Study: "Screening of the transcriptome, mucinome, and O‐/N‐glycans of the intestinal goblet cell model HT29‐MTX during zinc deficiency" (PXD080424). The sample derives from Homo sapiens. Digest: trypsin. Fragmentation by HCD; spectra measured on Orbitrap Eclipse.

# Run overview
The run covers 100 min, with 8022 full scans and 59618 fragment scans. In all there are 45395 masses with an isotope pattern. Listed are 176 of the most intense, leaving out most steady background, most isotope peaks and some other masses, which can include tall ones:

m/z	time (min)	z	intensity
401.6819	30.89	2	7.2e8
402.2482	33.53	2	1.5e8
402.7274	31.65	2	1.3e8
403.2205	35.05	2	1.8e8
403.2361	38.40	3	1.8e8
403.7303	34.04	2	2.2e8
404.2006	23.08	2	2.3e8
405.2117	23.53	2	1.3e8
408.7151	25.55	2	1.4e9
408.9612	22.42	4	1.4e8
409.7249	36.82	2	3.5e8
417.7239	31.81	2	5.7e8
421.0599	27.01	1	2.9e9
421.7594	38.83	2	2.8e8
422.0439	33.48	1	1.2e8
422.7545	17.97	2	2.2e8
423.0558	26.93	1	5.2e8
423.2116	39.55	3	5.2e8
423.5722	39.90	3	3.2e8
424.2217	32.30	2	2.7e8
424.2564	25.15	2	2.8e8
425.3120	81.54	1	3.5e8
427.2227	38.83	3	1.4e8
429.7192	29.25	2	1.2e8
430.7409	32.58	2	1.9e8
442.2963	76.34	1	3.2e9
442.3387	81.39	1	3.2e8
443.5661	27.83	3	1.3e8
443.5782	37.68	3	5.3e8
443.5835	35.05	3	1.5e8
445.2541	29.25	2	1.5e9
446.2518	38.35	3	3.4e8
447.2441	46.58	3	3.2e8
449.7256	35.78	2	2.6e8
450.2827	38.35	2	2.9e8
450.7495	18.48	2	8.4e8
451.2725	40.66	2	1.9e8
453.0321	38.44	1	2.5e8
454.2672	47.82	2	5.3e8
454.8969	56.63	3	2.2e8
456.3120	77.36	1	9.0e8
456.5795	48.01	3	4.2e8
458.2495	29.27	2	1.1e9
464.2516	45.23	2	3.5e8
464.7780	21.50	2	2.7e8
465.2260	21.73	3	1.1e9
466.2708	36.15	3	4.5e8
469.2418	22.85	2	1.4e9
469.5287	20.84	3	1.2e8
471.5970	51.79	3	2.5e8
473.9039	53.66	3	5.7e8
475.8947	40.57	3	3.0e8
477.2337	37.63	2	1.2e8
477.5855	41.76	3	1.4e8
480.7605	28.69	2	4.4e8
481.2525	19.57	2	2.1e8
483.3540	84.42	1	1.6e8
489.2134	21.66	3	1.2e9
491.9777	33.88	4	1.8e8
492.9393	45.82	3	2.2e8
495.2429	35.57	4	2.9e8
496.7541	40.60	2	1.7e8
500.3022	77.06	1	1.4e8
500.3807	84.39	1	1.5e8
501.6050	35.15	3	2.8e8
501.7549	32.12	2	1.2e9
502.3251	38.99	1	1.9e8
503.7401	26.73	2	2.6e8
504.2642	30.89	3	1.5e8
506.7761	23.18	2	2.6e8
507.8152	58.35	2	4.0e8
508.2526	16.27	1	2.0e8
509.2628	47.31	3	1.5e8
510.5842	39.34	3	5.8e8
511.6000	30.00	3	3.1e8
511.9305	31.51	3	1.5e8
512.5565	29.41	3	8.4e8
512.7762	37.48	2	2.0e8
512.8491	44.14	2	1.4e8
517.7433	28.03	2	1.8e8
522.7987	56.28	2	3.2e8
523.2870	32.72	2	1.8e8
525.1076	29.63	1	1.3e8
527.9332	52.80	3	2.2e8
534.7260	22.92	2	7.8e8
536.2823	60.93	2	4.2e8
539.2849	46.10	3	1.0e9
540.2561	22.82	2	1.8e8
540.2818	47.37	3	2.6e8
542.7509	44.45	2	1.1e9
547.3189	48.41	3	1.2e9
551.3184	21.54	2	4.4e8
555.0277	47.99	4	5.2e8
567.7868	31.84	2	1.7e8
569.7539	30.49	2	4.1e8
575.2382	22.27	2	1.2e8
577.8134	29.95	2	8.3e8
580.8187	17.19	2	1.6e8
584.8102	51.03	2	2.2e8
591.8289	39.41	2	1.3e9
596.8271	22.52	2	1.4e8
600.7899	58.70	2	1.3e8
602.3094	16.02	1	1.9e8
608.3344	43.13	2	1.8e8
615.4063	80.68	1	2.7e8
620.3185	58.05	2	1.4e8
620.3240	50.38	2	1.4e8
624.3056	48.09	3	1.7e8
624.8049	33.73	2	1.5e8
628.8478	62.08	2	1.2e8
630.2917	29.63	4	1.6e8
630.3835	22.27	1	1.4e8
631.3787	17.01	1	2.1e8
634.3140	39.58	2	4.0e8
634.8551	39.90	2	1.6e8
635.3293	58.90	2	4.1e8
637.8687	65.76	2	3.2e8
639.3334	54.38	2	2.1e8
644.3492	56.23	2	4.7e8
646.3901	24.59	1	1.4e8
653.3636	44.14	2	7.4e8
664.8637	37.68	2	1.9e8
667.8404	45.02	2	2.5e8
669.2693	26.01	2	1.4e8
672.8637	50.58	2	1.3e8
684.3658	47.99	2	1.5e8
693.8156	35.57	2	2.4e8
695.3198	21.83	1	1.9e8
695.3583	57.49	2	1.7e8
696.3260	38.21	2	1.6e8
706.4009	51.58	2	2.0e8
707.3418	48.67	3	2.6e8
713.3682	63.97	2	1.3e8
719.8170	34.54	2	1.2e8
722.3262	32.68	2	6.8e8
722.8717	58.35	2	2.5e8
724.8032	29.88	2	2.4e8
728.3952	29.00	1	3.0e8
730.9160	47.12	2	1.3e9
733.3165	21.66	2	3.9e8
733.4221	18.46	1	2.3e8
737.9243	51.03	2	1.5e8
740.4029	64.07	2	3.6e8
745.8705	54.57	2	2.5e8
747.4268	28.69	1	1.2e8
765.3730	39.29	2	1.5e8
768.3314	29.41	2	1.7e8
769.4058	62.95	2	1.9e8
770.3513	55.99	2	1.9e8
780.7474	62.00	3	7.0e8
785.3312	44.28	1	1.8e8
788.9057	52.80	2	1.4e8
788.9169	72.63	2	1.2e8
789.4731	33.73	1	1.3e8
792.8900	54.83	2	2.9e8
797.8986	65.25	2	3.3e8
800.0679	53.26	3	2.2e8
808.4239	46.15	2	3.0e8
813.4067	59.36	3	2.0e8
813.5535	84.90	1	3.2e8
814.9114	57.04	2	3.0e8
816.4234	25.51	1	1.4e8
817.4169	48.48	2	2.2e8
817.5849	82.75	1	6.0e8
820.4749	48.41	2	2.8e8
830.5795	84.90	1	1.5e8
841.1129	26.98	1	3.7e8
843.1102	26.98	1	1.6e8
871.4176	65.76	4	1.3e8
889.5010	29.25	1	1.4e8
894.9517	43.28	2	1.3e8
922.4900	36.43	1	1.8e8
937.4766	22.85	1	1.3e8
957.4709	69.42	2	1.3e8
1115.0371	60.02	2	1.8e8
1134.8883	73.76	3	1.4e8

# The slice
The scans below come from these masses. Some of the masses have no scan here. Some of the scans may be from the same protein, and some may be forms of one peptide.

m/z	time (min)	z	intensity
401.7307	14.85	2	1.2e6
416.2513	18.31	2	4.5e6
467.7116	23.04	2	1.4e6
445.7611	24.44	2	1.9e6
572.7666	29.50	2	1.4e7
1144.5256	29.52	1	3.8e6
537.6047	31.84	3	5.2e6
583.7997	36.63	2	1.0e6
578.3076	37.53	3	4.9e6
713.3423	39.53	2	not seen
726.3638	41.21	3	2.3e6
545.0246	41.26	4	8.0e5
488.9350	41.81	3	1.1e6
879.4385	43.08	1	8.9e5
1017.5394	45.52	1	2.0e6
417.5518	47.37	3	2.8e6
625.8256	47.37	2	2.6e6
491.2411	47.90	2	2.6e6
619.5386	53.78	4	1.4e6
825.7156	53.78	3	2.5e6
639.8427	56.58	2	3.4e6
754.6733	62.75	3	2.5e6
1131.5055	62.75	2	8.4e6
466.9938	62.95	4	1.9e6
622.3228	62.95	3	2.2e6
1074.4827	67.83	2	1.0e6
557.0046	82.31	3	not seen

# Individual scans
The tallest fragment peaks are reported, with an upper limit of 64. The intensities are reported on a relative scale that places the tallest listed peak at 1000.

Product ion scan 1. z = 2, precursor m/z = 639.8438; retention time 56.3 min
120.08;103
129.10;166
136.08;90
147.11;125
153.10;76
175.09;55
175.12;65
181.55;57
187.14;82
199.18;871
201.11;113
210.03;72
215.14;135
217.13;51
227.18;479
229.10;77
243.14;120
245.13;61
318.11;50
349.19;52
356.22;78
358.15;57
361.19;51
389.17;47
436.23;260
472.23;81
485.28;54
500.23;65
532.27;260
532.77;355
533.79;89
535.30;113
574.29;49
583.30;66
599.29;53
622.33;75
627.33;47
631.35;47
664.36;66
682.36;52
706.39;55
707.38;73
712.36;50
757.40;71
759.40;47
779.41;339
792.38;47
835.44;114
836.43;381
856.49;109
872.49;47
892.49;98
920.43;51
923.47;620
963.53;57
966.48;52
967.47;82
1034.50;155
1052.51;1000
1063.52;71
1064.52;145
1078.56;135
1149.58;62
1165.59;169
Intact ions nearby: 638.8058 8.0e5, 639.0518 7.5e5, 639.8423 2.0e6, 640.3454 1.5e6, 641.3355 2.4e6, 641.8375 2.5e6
Annotated peaks:
  120.08 immonium F
  129.10 y1-H2O
  147.11 y1
  199.18 a2
  215.14 int(LE-CO)
  217.13 int(PF-CO)
  227.18 b2
  243.14 int(LE)
  245.13 int(PF)
  349.19 y3
  356.22 b3
  436.23 y4
  535.30 y5
  574.29 y11-H2O²⁺
  583.30 y11²⁺
  664.36 y6-H2O
  682.36 y6
  779.41 y7
  836.43 y8
  923.47 y9
  1034.50 y10-H2O
  1052.51 y10
  1165.59 y11
Candidate: ILESGPFVSCVK
Estimated probability: 99%
Protein: Serotransferrin (TF, Q29443, Bos taurus), a common contaminant

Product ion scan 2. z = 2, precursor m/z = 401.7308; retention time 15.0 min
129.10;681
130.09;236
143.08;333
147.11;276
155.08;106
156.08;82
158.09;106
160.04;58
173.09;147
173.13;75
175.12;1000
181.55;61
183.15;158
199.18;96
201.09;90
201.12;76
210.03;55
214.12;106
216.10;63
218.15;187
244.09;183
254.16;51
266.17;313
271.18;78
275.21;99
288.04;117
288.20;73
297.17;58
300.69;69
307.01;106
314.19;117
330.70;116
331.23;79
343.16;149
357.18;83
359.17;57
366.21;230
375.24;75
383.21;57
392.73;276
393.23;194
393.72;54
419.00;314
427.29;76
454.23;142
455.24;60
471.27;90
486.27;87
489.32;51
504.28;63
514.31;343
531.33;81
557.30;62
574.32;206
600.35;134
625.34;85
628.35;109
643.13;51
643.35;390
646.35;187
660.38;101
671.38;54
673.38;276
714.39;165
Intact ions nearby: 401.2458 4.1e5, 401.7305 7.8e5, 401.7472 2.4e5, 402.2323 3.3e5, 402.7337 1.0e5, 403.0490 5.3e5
Annotated peaks:
  143.08 b2
  158.09 y1-NH3
  175.12 y1
  266.17 y4²⁺
  314.19 y2-NH3
  330.70 y5²⁺
  366.21 y6²⁺
  392.73 precursor-H2O²⁺
  427.29 y3-NH3
  454.23 b5-H2O
  486.27 int(ESIR)
  514.31 y4-NH3
  531.33 y4
  628.35 b6
  643.35 y5-NH3
  660.38 y5
  714.39 y6-NH3
Candidate: AAESIRR
Estimated probability: 65%

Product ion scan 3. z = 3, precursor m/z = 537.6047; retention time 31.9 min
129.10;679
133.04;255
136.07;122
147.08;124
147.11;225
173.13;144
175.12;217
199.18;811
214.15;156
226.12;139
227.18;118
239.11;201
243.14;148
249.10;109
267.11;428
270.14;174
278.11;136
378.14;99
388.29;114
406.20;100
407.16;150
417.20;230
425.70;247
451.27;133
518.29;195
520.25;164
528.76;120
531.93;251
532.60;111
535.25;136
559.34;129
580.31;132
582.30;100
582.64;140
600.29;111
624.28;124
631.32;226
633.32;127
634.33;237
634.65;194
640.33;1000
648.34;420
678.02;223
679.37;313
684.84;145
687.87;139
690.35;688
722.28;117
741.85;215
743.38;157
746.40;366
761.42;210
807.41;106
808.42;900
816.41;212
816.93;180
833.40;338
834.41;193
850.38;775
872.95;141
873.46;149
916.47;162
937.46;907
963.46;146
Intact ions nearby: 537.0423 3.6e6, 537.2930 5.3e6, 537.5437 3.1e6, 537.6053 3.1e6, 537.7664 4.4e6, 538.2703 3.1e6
Annotated peaks:
  129.10 y1-H2O
  133.04 immonium C(cam)
  136.07 immonium Y
  147.11 y1
  226.12 b2-NH3
  406.20 int(YEL)
  407.16 int(NYE)
  425.70 y7²⁺
  531.93 precursor-NH3³⁺
  535.25 b4
  633.32 y5
  648.34 b5
  684.84 y11²⁺
  690.35 y6
  741.85 y12²⁺
  761.42 b6
  850.38 y7
  963.46 y8
Candidate: KNYELLC(+57.02)GDNTRK
Estimated probability: 99%
Protein: Serotransferrin (TF, Q29443, Bos taurus), a common contaminant

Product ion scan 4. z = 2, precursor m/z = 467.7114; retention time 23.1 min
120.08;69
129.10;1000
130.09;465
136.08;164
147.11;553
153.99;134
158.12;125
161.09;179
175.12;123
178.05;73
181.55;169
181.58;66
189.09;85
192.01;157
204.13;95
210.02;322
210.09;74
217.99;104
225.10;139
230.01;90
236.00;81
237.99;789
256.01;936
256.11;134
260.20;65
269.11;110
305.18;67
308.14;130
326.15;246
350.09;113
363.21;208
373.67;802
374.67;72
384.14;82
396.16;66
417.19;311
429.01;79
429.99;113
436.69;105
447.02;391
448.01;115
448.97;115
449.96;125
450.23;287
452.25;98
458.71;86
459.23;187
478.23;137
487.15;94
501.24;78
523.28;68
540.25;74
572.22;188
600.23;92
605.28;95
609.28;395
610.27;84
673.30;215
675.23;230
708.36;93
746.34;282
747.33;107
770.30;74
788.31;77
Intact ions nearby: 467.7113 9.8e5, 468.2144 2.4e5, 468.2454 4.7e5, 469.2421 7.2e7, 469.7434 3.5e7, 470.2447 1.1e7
Annotated peaks:
  129.10 y1-H2O
  130.09 y1-NH3
  147.11 y1
  161.09 a2
  189.09 b2
  260.20 y2
  308.14 b3-H2O
  326.15 b3
  363.21 y3
  373.67 y6²⁺
  384.14 int(HMD)
  417.19 y7²⁺
  458.71 precursor-H2O²⁺
  478.23 y4
  487.15 int(HMDC)
  572.22 b5
  609.28 y5
  675.23 b6
  746.34 y6
  770.30 b7-H2O
  788.31 b7
Candidate: TSHMDCIK
Estimated probability: 99%
Protein: Serotransferrin (TF, Q29443, Bos taurus), a common contaminant

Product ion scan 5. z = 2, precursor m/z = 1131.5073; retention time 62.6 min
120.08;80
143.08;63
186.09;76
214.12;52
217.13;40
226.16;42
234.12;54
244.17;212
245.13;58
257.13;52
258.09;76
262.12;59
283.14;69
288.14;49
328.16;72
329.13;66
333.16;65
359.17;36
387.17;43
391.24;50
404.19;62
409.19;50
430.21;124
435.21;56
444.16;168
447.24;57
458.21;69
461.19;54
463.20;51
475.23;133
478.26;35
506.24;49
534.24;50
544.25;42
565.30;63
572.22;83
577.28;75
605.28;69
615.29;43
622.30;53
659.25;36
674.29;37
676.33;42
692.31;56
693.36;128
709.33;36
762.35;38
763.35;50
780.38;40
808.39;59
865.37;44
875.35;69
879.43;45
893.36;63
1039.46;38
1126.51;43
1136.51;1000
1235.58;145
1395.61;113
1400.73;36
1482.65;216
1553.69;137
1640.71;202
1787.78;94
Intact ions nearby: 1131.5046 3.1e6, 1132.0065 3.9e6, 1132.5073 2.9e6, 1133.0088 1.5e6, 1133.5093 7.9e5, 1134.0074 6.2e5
Annotated peaks:
  120.08 immonium F
  143.08 b2
  186.09 int(AN)
  214.12 b3
  217.13 int(FP-CO)
  226.16 y2-H2O
  234.12 int(NF-CO)
  244.17 y2
  245.13 int(FP)
  257.13 int(AAN)
  258.09 int(PC(+57.02))
  262.12 int(NF)
  328.16 b4
  329.13 int(PC(+57.02)A)
  333.16 int(ANF)
  391.24 y3
  404.19 int(AANF)
  409.19 int(NFF)
  444.16 int(PC(+57.02)AD)
  447.24 a5
  458.21 b5-NH3
  475.23 b5
  478.26 y4
  565.30 y5
  572.22 int(PC(+57.02)ADQ)
  605.28 b6-NH3
  622.30 b6
  676.33 y6-NH3
  692.31 b7-NH3
  693.36 y6
  709.33 b7
  762.35 b8-H2O
  763.35 b8-NH3
  780.38 b8
  808.39 y7
  879.43 y8
  1039.46 y9
  1126.51 b11
  1136.51 y10
  1235.58 y11
  1395.61 y12
  1482.65 y13
  1553.69 y14
  1640.71 y15
  1787.78 y16
Candidate: AAANFFSASC(+57.02)VPC(+57.02)ADQSSFPK
Estimated probability: 99%
Protein: Serotransferrin (TF, Q29443, Bos taurus), a common contaminant

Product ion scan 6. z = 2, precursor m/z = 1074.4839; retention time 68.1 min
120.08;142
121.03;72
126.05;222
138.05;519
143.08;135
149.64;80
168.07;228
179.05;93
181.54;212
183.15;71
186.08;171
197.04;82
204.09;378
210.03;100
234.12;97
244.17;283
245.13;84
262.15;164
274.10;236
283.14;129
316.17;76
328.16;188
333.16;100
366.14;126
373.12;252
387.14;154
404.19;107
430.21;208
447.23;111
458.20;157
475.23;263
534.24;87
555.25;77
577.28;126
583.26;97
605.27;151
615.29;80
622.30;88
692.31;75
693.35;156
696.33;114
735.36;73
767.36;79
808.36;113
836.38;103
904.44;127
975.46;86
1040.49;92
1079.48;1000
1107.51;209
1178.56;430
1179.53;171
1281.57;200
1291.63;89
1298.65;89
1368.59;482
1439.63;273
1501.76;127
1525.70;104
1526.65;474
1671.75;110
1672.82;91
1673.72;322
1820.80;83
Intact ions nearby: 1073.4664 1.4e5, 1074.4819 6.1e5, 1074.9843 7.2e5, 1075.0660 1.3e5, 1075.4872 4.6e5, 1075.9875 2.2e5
Against scan 5, the neutral mass is about 114.05 Da lighter. Recurring here: that scan's b2, b4, b5, b6, y2 and y6. Shifted by that mass: that scan's y12 to 1281.57, y13 to 1368.59, y14 to 1439.63, y15 to 1526.65, y16 to 1673.72.
Annotated peaks:
  120.08 immonium F
  143.08 b2
  244.17 y2
  245.13 int(FP)
  328.16 b4
  333.16 int(ANF)
  404.19 int(AANF)
  447.23 a5
  458.20 b5-NH3
  475.23 b5
  605.27 b6-NH3
  622.30 b6
  692.31 b7-NH3
  693.35 y6
  1079.48 y10
  1178.56 y11
  1281.57 y12
  1368.59 y13
  1439.63 y14
  1526.65 y15
  1673.72 y16
  1820.80 y17
Candidate: AAANFFSASCVPCADQSSFPK
Estimated probability: 99%
Protein: Serotransferrin (TF, Q29443, Bos taurus), a common contaminant

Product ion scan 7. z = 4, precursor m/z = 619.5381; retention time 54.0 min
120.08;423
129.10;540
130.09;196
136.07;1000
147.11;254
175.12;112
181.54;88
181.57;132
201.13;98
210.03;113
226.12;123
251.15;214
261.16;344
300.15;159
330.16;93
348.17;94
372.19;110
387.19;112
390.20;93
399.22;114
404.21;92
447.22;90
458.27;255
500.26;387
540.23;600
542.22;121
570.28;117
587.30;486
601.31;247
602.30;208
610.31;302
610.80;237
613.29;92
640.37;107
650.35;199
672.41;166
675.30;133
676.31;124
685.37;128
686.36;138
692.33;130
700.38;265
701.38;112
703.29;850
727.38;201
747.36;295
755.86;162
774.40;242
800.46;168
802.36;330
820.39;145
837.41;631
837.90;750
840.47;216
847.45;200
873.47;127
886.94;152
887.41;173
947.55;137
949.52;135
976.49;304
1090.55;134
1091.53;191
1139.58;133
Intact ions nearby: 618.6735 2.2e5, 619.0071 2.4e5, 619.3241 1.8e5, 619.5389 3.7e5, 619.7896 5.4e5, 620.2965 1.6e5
Annotated peaks:
  129.10 y1-H2O
  130.09 y1-NH3
  136.07 immonium Y
  147.11 y1
  251.15 b2
  348.17 b3-H2O
  387.19 y3-NH3
  404.21 y3
  500.26 y4-NH3
  540.23 b5
  570.28 y10²⁺
  703.29 b6
  747.36 y13-NH3²⁺
  755.86 y13²⁺
  774.40 y7
  802.36 b7
  873.47 y8
  886.94 y15²⁺
  1139.58 y10
Candidate: HIDCAYVYQNEHEVGEAIQEK
Estimated probability: 99%
Protein: Aldo-keto reductase family 1 member B10 (AKR1B10, O60218)

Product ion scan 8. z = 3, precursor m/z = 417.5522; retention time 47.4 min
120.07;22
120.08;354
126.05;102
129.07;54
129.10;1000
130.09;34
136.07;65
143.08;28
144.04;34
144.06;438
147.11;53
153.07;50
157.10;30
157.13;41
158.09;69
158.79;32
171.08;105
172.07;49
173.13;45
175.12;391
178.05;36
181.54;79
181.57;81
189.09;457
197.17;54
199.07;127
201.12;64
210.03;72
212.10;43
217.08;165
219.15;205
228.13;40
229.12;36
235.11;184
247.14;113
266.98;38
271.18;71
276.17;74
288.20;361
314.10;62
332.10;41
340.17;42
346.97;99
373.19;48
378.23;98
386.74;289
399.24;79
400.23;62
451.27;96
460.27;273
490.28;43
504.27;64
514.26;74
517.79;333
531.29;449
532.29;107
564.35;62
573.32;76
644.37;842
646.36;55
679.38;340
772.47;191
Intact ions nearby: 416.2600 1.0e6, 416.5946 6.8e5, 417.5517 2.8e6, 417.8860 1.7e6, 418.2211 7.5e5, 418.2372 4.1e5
Annotated peaks:
  120.08 immonium F
  158.09 y1-NH3
  175.12 y1
  189.09 a2
  199.07 b2-H2O
  217.08 b2
  271.18 y2-NH3
  276.17 int(FK)
  288.20 y2
  314.10 b3-H2O
  378.23 y6-NH3²⁺
  386.74 y6²⁺
  399.24 y3-H2O
  451.27 y7-H2O²⁺
  460.27 y7²⁺
  514.26 y4-NH3
  517.79 y8²⁺
  531.29 y4
  644.37 y5
  772.47 y6
Candidate: DTDFKLNELR
Estimated probability: 99%
Protein: Serotransferrin (TF, Q29443, Bos taurus), a common contaminant

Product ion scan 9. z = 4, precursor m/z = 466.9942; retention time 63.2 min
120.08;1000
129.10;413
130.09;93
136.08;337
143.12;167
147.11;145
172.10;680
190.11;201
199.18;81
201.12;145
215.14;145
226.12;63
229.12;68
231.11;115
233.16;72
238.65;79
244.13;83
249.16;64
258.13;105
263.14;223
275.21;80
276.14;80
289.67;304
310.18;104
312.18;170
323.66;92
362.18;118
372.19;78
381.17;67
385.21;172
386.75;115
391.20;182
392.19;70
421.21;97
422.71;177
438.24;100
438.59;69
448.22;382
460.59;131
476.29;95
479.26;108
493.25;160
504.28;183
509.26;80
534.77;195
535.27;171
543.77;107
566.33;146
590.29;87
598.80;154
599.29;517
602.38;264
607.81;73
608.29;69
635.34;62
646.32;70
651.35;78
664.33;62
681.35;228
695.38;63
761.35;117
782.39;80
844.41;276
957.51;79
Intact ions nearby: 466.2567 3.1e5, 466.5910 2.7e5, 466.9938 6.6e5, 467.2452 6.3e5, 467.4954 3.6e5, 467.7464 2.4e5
Annotated peaks:
  120.08 immonium F
  129.10 y1-H2O
  130.09 y1-NH3
  136.08 immonium Y
  147.11 y1
  201.12 int(DI-CO)
  229.12 int(DI)
  244.13 b4-NH3²⁺
  310.18 y2
  372.19 int(DKQ)
  391.20 b3
  421.21 y3-NH3
  422.71 y6²⁺
  438.24 y3
  476.29 a4
  479.26 y7²⁺
  504.28 b4
  534.77 y8-H2O²⁺
  535.27 y8-NH3²⁺
  543.77 y8²⁺
  566.33 y4
  598.80 y9-H2O²⁺
  599.29 y9-NH3²⁺
  607.81 y9²⁺
  651.35 b5
  664.33 y5-NH3
  681.35 y5
  844.41 y6
  957.51 y7
Candidate: FKDIFQEIYDKQYK
Estimated probability: 99%
Protein: Isocitrate dehydrogenase [NADP] cytoplasmic (IDH1, O75874)

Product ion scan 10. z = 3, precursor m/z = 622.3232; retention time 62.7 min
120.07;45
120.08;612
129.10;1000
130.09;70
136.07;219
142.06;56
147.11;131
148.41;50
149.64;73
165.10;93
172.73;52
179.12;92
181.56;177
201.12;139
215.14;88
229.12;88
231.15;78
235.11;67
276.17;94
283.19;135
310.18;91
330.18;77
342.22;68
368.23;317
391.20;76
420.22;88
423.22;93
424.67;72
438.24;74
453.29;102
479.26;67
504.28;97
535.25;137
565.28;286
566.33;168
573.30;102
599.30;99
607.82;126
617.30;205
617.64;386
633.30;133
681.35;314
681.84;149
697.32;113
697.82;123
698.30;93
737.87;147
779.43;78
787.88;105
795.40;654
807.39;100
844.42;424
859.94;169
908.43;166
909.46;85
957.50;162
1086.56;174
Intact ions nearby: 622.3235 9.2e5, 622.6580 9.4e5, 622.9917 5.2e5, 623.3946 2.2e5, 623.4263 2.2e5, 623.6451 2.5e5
Same neutral mass as scan 9, in a different charge state. Shared peaks include that scan's y2, y3, y4, y5, y6, y7, y7²⁺ and y9²⁺.
Annotated peaks:
  120.08 immonium F
  129.10 y1-H2O
  130.09 y1-NH3
  136.07 immonium Y
  147.11 y1
  201.12 int(DI-CO)
  229.12 int(DI)
  276.17 b2
  310.18 y2
  391.20 b3
  420.22 y3-H2O
  438.24 y3
  479.26 y7²⁺
  504.28 b4
  535.25 y8-NH3²⁺
  566.33 y4
  573.30 y13³⁺
  599.30 y9-NH3²⁺
  607.82 y9²⁺
  681.35 y5
  737.87 y11²⁺
  795.40 y12²⁺
  844.42 y6
  859.94 b13²⁺
  908.43 b7
  957.50 y7
  1086.56 y8
Candidate: FKDIFQEIYDKQYK
Estimated probability: 99%
Protein: Isocitrate dehydrogenase [NADP] cytoplasmic (IDH1, O75874)

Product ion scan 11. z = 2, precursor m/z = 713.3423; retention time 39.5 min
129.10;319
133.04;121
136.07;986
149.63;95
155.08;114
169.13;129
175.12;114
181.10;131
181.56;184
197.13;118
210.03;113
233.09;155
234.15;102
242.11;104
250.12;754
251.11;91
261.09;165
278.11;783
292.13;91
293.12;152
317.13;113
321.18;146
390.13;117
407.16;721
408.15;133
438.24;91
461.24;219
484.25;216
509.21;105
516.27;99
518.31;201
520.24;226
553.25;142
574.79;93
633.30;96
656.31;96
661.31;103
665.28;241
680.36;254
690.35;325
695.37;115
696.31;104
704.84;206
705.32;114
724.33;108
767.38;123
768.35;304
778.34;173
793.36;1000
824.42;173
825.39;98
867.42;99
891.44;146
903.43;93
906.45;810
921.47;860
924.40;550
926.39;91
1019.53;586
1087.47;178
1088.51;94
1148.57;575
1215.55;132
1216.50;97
Annotated peaks:
  129.10 y1-H2O
  136.07 immonium Y
  250.12 a2
  261.09 b2-NH3
  278.11 b2
  390.13 b3-NH3
  407.16 b3
  518.31 y4
  520.24 b4
  574.79 y10²⁺
  656.31 y11²⁺
  690.35 y6
  704.84 precursor-NH3²⁺
  793.36 b7
  906.45 y8
  1019.53 y9
  1148.57 y10
Candidate: NYELLCGDNTRK
Estimated probability: 99%
Protein: Serotransferrin (TF, Q29443, Bos taurus), a common contaminant

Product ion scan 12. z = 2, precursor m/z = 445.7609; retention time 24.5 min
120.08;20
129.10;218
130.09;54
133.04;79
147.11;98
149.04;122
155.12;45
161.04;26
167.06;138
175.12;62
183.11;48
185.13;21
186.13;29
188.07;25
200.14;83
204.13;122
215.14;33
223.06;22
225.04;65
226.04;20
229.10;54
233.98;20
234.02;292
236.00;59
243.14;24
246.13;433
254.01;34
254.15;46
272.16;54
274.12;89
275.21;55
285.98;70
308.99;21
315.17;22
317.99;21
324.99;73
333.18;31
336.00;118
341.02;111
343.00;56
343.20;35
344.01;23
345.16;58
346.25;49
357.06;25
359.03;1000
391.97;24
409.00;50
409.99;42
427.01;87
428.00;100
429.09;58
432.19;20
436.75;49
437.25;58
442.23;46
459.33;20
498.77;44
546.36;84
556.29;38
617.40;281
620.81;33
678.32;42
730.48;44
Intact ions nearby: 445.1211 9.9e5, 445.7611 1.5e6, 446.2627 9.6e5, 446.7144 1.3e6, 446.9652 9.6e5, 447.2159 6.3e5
Annotated peaks:
  129.10 y1-H2O
  130.09 y1-NH3
  133.04 a1
  147.11 y1
  246.13 a2
  254.15 int(LAS-H2O)
  272.16 int(LAS)
  274.12 b2
  275.21 y2
  343.20 int(ASIA)
  345.16 b3
  346.25 y3
  432.19 b4
  436.75 precursor-H2O²⁺
  437.25 precursor-NH3²⁺
  459.33 y4
  546.36 y5
  617.40 y6
  730.48 y7
Candidate: C(+57.02)LASIAKK
Estimated probability: 99%
Protein: Serotransferrin (TF, Q29443, Bos taurus), a common contaminant

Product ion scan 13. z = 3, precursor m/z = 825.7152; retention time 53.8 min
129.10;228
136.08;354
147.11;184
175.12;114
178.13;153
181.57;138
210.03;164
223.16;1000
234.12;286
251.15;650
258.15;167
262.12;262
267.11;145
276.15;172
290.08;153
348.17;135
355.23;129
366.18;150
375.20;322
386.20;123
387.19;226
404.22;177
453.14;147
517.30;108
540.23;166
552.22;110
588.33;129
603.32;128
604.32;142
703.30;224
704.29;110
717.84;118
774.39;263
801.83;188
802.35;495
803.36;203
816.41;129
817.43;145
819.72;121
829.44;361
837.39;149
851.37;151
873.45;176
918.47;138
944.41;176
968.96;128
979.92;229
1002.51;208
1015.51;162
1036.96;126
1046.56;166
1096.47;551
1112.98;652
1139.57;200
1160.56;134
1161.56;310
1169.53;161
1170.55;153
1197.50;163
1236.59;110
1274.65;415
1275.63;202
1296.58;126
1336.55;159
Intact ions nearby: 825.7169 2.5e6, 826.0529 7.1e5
Same neutral mass as scan 7, at another charge and at about the same time. The peaks in common include scan 7's b5, b6, b7, y1, y3, y7, y8 and y10.
Annotated peaks:
  129.10 y1-H2O
  136.08 immonium Y
  147.11 y1
  223.16 a2
  251.15 b2
  258.15 y2-H2O
  267.11 int(EH)
  276.15 y2
  290.08 int(DCA)
  348.17 b3-H2O
  366.18 b3
  386.20 y3-H2O
  387.19 y3-NH3
  404.22 y3
  453.14 int(DCAY)
  517.30 y4
  540.23 b5
  588.33 y5
  703.30 b6
  774.39 y7
  801.83 b13²⁺
  802.35 b7
  819.72 precursor-H2O³⁺
  837.39 y14²⁺
  851.37 b14²⁺
  873.45 y8
  944.41 b16²⁺
  979.92 b17²⁺
  1002.51 y9
  1112.98 y19²⁺
  1139.57 y10
  1169.53 y20²⁺
  1336.55 b11
Candidate: HIDCAYVYQNEHEVGEAIQEK
Estimated probability: 99%
Protein: Aldo-keto reductase family 1 member B10 (AKR1B10, O60218)

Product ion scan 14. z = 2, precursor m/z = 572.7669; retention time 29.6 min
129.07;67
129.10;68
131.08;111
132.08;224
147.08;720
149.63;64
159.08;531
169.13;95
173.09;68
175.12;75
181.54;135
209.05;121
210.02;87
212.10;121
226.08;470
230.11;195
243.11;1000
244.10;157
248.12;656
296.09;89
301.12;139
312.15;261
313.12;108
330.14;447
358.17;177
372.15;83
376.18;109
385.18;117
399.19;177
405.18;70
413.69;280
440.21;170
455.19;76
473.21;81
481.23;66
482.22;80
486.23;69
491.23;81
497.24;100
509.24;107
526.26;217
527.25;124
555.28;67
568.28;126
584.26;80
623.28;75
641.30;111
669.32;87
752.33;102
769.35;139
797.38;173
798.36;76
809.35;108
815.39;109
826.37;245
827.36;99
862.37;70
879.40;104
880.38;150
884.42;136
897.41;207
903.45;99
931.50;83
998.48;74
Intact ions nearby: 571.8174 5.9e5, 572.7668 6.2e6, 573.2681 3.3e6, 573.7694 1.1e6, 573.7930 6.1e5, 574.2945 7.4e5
Annotated peaks:
  129.07 y2-H2O
  131.08 int(TG-CO)
  147.08 y2
  159.08 int(TG)
  173.09 int(AT)
  226.08 b2-NH3
  230.11 y3-H2O
  243.11 b2
  248.12 y3
  313.12 b3-NH3
  330.14 b3
  358.17 y5-H2O
  372.15 int(DQGA)
  376.18 y5
  399.19 int(SPVD)
  440.21 int(PVDQ)
  486.23 y6-H2O
  497.24 int(PVDQG)
  509.24 b5-NH3
  526.26 b5
  623.28 b6-H2O
  641.30 b6
  752.33 b7-NH3
  769.35 b7
  797.38 y9-H2O
  798.36 y9-NH3
  809.35 b8-NH3
  815.39 y9
  826.37 b8
  879.40 b9-H2O
  880.38 b9-NH3
  884.42 y10-H2O
  897.41 b9
Candidate: NQSPVDQGATGA
Estimated probability: 99%
Protein: Syndecan-1 (SDC1, P18827)

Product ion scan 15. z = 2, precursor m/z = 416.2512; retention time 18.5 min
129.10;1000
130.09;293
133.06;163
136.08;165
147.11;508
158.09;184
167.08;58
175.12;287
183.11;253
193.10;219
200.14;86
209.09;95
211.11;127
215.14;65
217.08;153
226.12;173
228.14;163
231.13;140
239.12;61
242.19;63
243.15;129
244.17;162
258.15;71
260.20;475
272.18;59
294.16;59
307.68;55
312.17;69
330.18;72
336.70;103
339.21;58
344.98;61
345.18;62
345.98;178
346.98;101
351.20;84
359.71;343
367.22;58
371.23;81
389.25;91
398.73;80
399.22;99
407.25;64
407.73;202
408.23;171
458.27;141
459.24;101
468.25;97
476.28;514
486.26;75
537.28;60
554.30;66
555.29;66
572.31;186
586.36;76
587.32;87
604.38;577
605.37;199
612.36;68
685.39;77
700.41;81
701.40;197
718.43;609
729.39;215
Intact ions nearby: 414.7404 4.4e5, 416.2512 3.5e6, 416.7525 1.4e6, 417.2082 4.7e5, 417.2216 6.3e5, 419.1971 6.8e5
Annotated peaks:
  129.10 y1-H2O
  130.09 y1-NH3
  147.11 y1
  200.14 a2
  211.11 b2-NH3
  228.14 b2
  242.19 y2-H2O
  260.20 y2
  339.21 b3-NH3
  345.18 int(KSE)
  351.20 y6-NH3²⁺
  359.71 y6²⁺
  371.23 y3-H2O
  389.25 y3
  407.25 precursor-H2O²⁺
  458.27 y4-H2O
  459.24 y4-NH3
  476.28 y4
  554.30 b5-H2O
  555.29 b5-NH3
  572.31 b5
  586.36 y5-H2O
  604.38 y5
  685.39 b6
  700.41 y6-H2O
  701.40 y6-NH3
  718.43 y6
Candidate: LNKSELK
Estimated probability: 90%
Protein: Protein S100-A4 (S100A4, P26447)

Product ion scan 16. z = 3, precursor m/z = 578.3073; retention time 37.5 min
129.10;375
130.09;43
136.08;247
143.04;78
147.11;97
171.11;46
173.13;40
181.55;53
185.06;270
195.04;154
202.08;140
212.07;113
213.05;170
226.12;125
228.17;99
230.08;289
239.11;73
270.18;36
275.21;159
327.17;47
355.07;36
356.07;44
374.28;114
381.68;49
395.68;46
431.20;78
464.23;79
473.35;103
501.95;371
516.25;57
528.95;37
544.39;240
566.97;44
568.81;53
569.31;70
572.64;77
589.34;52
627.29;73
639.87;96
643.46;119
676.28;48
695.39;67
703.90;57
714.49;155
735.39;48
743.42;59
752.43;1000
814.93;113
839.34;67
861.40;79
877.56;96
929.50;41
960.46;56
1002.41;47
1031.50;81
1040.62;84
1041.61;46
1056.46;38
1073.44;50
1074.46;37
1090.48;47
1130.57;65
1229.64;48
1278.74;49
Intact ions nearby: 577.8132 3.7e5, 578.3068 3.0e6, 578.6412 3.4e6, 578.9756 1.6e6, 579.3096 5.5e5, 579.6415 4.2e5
Annotated peaks:
  130.09 y1-NH3
  136.08 immonium Y
  147.11 y1
  171.11 int(AV)
  202.08 a2
  212.07 b2-H2O
  213.05 b2-NH3
  226.12 int(PQ)
  228.17 int(VK)
  230.08 b2
  270.18 int(VAV)
  275.21 y2
  374.28 y3
  464.23 int(PQTH)
  473.35 y4
  501.95 y13³⁺
  544.39 y5
  572.64 precursor-NH3³⁺
  589.34 y10²⁺
  627.29 int(PQTHY)
  639.87 y11²⁺
  643.46 y6
  676.28 b6-NH3
  695.39 y12-NH3²⁺
  703.90 y12²⁺
  714.49 y7
  743.42 y13-H2O²⁺
  752.43 y13²⁺
  839.34 b7-NH3
  877.56 y8
  1002.41 b8-NH3
  1040.62 y9
  1073.44 b9-NH3
  1090.48 b9
  1278.74 y11
Candidate: DNPQTHYYAVAVVKK
Estimated probability: 99%
Protein: Serotransferrin (TF, Q29443, Bos taurus), a common contaminant

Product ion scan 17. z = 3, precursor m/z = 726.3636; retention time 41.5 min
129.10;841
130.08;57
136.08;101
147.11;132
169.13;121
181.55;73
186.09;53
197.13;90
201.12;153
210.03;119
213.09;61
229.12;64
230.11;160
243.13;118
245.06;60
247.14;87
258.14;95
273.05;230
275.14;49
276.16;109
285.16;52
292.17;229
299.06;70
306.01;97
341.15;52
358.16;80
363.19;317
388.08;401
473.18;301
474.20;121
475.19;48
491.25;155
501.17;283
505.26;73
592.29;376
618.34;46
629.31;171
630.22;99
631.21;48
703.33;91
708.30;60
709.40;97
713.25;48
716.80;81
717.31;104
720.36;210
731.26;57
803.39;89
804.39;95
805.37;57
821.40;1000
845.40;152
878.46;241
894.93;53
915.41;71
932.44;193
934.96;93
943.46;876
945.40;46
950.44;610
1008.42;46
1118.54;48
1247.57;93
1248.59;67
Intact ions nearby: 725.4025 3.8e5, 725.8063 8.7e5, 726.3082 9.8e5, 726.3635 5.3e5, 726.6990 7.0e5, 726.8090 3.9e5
Annotated peaks:
  129.10 y1-H2O
  130.08 y1-NH3
  136.08 immonium Y
  147.11 y1
  258.14 y2-H2O
  275.14 b2-NH3
  276.16 y2
  292.17 b2
  505.26 y4
  618.34 y5
  629.31 y16³⁺
  720.36 precursor-H2O³⁺
  845.40 y14²⁺
  878.46 y7
  894.93 y15²⁺
  943.46 y16²⁺
  1118.54 y9
  1247.57 y10
Candidate: YKPVTNQVECHPYLTQEK
Estimated probability: 99%
Protein: Aldo-keto reductase family 1 member B10 (AKR1B10, O60218) (or a close relative)

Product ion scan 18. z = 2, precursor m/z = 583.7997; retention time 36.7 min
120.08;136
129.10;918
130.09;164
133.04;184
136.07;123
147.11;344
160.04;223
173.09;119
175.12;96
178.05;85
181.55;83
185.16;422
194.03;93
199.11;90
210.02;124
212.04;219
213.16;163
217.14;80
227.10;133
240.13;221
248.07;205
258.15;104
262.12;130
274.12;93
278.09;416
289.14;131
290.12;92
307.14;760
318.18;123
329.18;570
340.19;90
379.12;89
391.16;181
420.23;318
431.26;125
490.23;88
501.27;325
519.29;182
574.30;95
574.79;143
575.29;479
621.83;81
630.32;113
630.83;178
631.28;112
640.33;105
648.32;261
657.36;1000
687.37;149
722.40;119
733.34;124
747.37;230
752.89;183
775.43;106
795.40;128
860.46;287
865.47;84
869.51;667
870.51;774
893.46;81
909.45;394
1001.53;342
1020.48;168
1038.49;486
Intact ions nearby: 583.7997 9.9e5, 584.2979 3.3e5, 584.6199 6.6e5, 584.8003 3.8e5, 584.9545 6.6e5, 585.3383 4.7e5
Annotated peaks:
  120.08 immonium F
  129.10 y1-H2O
  130.09 y1-NH3
  133.04 immonium C(cam)
  147.11 y1
  240.13 b2-H2O
  258.15 b2
  289.14 y2-H2O
  290.12 y2-NH3
  307.14 y2
  391.16 int(ENF)
  420.23 y3
  490.23 int(NFEV)
  519.29 y4
  574.79 precursor-H2O²⁺
  575.29 precursor-NH3²⁺
  630.32 y5-H2O
  631.28 b5-NH3
  747.37 b6
  795.40 y6
  860.46 b7
  909.45 y7
  1020.48 b8
  1038.49 y8
Candidate: KENFEVLC(+57.02)K
Estimated probability: 99%
Protein: Serotransferrin (TF, Q29443, Bos taurus), a common contaminant

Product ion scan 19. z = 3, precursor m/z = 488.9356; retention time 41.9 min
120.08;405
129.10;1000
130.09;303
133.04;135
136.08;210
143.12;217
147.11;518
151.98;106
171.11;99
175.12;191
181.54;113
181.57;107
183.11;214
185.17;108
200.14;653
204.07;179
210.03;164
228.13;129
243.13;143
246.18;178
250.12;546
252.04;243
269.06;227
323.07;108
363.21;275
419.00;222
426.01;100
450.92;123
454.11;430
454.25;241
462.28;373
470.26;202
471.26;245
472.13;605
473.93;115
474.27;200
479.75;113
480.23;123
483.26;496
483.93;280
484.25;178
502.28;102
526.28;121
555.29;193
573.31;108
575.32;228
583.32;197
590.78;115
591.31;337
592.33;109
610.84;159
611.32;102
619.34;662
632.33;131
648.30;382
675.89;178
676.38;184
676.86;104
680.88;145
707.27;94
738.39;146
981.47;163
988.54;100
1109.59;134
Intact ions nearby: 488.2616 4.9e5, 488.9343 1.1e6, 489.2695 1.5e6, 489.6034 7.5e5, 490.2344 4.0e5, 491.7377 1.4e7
Annotated peaks:
  120.08 immonium F
  129.10 y1-H2O
  130.09 y1-NH3
  147.11 y1
  200.14 a2
  228.13 b2
  250.12 y2
  363.21 y3
  450.92 y11³⁺
  462.28 y4
  483.26 precursor-NH3³⁺
  555.29 y9²⁺
  573.31 y5-H2O
  591.31 y5
  619.34 y10²⁺
  738.39 y6
  981.47 y8
Candidate: NLKKENFEVLCK
Estimated probability: 99%
Protein: Serotransferrin (TF, Q29443, Bos taurus), a common contaminant

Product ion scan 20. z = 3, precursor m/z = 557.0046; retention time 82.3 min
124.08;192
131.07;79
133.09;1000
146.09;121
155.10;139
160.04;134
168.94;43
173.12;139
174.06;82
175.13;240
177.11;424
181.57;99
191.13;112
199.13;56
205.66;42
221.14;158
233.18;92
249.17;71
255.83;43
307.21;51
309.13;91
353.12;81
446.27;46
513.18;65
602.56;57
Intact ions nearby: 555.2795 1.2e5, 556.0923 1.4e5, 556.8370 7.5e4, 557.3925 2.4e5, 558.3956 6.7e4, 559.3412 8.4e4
Annotated peaks: none
Candidate: unidentified

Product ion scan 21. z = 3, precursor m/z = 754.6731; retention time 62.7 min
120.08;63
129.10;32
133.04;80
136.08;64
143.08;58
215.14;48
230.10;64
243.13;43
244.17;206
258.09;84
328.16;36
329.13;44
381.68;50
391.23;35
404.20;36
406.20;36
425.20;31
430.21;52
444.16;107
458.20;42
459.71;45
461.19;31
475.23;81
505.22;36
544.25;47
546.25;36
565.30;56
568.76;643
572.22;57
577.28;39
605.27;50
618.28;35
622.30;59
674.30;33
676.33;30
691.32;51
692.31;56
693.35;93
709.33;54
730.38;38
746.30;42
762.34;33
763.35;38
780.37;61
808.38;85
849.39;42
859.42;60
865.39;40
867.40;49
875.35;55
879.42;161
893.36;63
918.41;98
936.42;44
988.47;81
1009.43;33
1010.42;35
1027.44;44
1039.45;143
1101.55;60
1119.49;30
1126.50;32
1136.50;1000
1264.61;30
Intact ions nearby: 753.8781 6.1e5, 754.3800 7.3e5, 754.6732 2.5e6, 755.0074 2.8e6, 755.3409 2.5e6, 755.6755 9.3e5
Same neutral mass as scan 5, in a different charge state and at about the same time. The peaks in common include scan 5's y2, y3, y5, y6, y7, y8, y9 and y10.
Annotated peaks:
  120.08 immonium F
  129.10 y1-H2O
  133.04 immonium C(cam)
  143.08 b2
  230.10 int(PC(+57.02)-CO)
  244.17 y2
  258.09 int(PC(+57.02))
  328.16 b4
  329.13 int(PC(+57.02)A)
  391.23 y3
  444.16 int(PC(+57.02)AD)
  458.20 b5-NH3
  475.23 b5
  565.30 y5
  568.76 y10²⁺
  605.27 b6-NH3
  618.28 y11²⁺
  622.30 b6
  676.33 y6-NH3
  691.32 b7-H2O
  692.31 b7-NH3
  693.35 y6
  709.33 b7
  763.35 b8-NH3
  780.37 b8
  808.38 y7
  849.39 b9-H2O
  867.40 b9
  879.42 y8
  1009.43 b10-H2O
  1010.42 b10-NH3
  1027.44 b10
  1039.45 y9
  1119.49 y10-NH3
  1126.50 b11
  1136.50 y10
Candidate: AAANFFSASC(+57.02)VPC(+57.02)ADQSSFPK
Estimated probability: 99%
Protein: Serotransferrin (TF, Q29443, Bos taurus), a common contaminant

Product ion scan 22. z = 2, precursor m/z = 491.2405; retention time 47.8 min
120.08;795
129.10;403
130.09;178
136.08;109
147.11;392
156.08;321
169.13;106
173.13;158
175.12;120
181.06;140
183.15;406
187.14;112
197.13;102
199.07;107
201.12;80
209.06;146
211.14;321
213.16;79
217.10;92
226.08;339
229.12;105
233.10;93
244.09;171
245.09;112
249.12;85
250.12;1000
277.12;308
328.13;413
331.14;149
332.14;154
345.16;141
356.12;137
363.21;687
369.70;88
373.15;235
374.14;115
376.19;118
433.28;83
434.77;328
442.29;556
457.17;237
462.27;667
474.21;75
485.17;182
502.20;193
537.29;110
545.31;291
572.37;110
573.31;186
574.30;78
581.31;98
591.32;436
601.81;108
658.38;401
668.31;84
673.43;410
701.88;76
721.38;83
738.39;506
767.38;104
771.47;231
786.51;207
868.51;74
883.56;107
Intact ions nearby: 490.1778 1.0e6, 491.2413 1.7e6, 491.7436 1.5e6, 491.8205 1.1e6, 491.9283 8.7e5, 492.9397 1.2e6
Against scan 19, this peptide measures about 483.32 Da lighter. Shared peaks include scan 19's y1, y2, y3, y4, y5 and y6.
Annotated peaks:
  120.08 immonium F
  129.10 y1-H2O
  130.09 y1-NH3
  147.11 y1
  201.12 int(EV-CO)
  213.16 int(VL)
  217.10 int(LC)
  226.08 b2-H2O
  229.12 int(EV)
  233.10 y2-NH3
  244.09 b2
  249.12 int(FE-CO)
  250.12 y2
  277.12 int(FE)
  363.21 y3
  369.70 y6²⁺
  373.15 b3-H2O
  376.19 int(FEV)
  462.27 y4
  502.20 b4-H2O
  573.31 y5-H2O
  591.32 y5
  738.39 y6
Candidate: ENFEVLCK
Estimated probability: 99%
Protein: Serotransferrin (TF, Q29443, Bos taurus), a common contaminant

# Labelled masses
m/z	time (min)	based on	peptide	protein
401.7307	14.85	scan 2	AAESIRR (uncertain)	-
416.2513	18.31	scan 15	LNKSELK	S100A4
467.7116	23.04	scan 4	TSHMDCIK	TF of Bos taurus, a contaminant
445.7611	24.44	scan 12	C(+57.02)LASIAKK	TF of Bos taurus, a contaminant
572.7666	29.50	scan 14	NQSPVDQGATGA	SDC1
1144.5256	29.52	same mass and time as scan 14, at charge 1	NQSPVDQGATGA	SDC1
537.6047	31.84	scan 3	KNYELLC(+57.02)GDNTRK	TF of Bos taurus, a contaminant
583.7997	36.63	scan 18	KENFEVLC(+57.02)K	TF of Bos taurus, a contaminant
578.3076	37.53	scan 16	DNPQTHYYAVAVVKK	TF of Bos taurus, a contaminant
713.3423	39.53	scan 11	NYELLCGDNTRK	TF of Bos taurus, a contaminant
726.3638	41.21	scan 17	YKPVTNQVECHPYLTQEK	AKR1B10 (or a close relative)
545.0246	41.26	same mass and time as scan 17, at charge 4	YKPVTNQVECHPYLTQEK	AKR1B10 (or a close relative)
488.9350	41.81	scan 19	NLKKENFEVLCK	TF of Bos taurus, a contaminant
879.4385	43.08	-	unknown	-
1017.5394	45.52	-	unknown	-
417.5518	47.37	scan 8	DTDFKLNELR	TF of Bos taurus, a contaminant
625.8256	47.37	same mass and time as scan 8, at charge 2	DTDFKLNELR	TF of Bos taurus, a contaminant
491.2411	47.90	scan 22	ENFEVLCK	TF of Bos taurus, a contaminant
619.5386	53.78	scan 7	HIDCAYVYQNEHEVGEAIQEK	AKR1B10
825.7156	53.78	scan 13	HIDCAYVYQNEHEVGEAIQEK	AKR1B10
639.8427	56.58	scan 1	ILESGPFVSCVK	TF of Bos taurus, a contaminant
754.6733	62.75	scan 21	AAANFFSASC(+57.02)VPC(+57.02)ADQSSFPK	TF of Bos taurus, a contaminant
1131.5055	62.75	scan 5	AAANFFSASC(+57.02)VPC(+57.02)ADQSSFPK	TF of Bos taurus, a contaminant
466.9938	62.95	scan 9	FKDIFQEIYDKQYK	IDH1
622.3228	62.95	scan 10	FKDIFQEIYDKQYK	IDH1
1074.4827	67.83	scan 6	AAANFFSASCVPCADQSSFPK	TF of Bos taurus, a contaminant
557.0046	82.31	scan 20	unknown	-

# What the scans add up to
- Scans 1, 3, 4, 5, 6, 8, 11, 12, 16, 18, 19, 21 and 22: 11 peptides of Serotransferrin (TF, Q29443, Bos taurus), a common contaminant. These scans cover residues 48-59, 61-68, 107-131, 167-187, 244-256, 579-590 and 663-670 of its 704 residues.
- Scans 7, 13 and 17: 2 peptides of Aldo-keto reductase family 1 member B10 (AKR1B10, O60218). These scans cover residues 42-62 and 178-195 of its 316 residues. 1 of the peptides could also come from a close relative.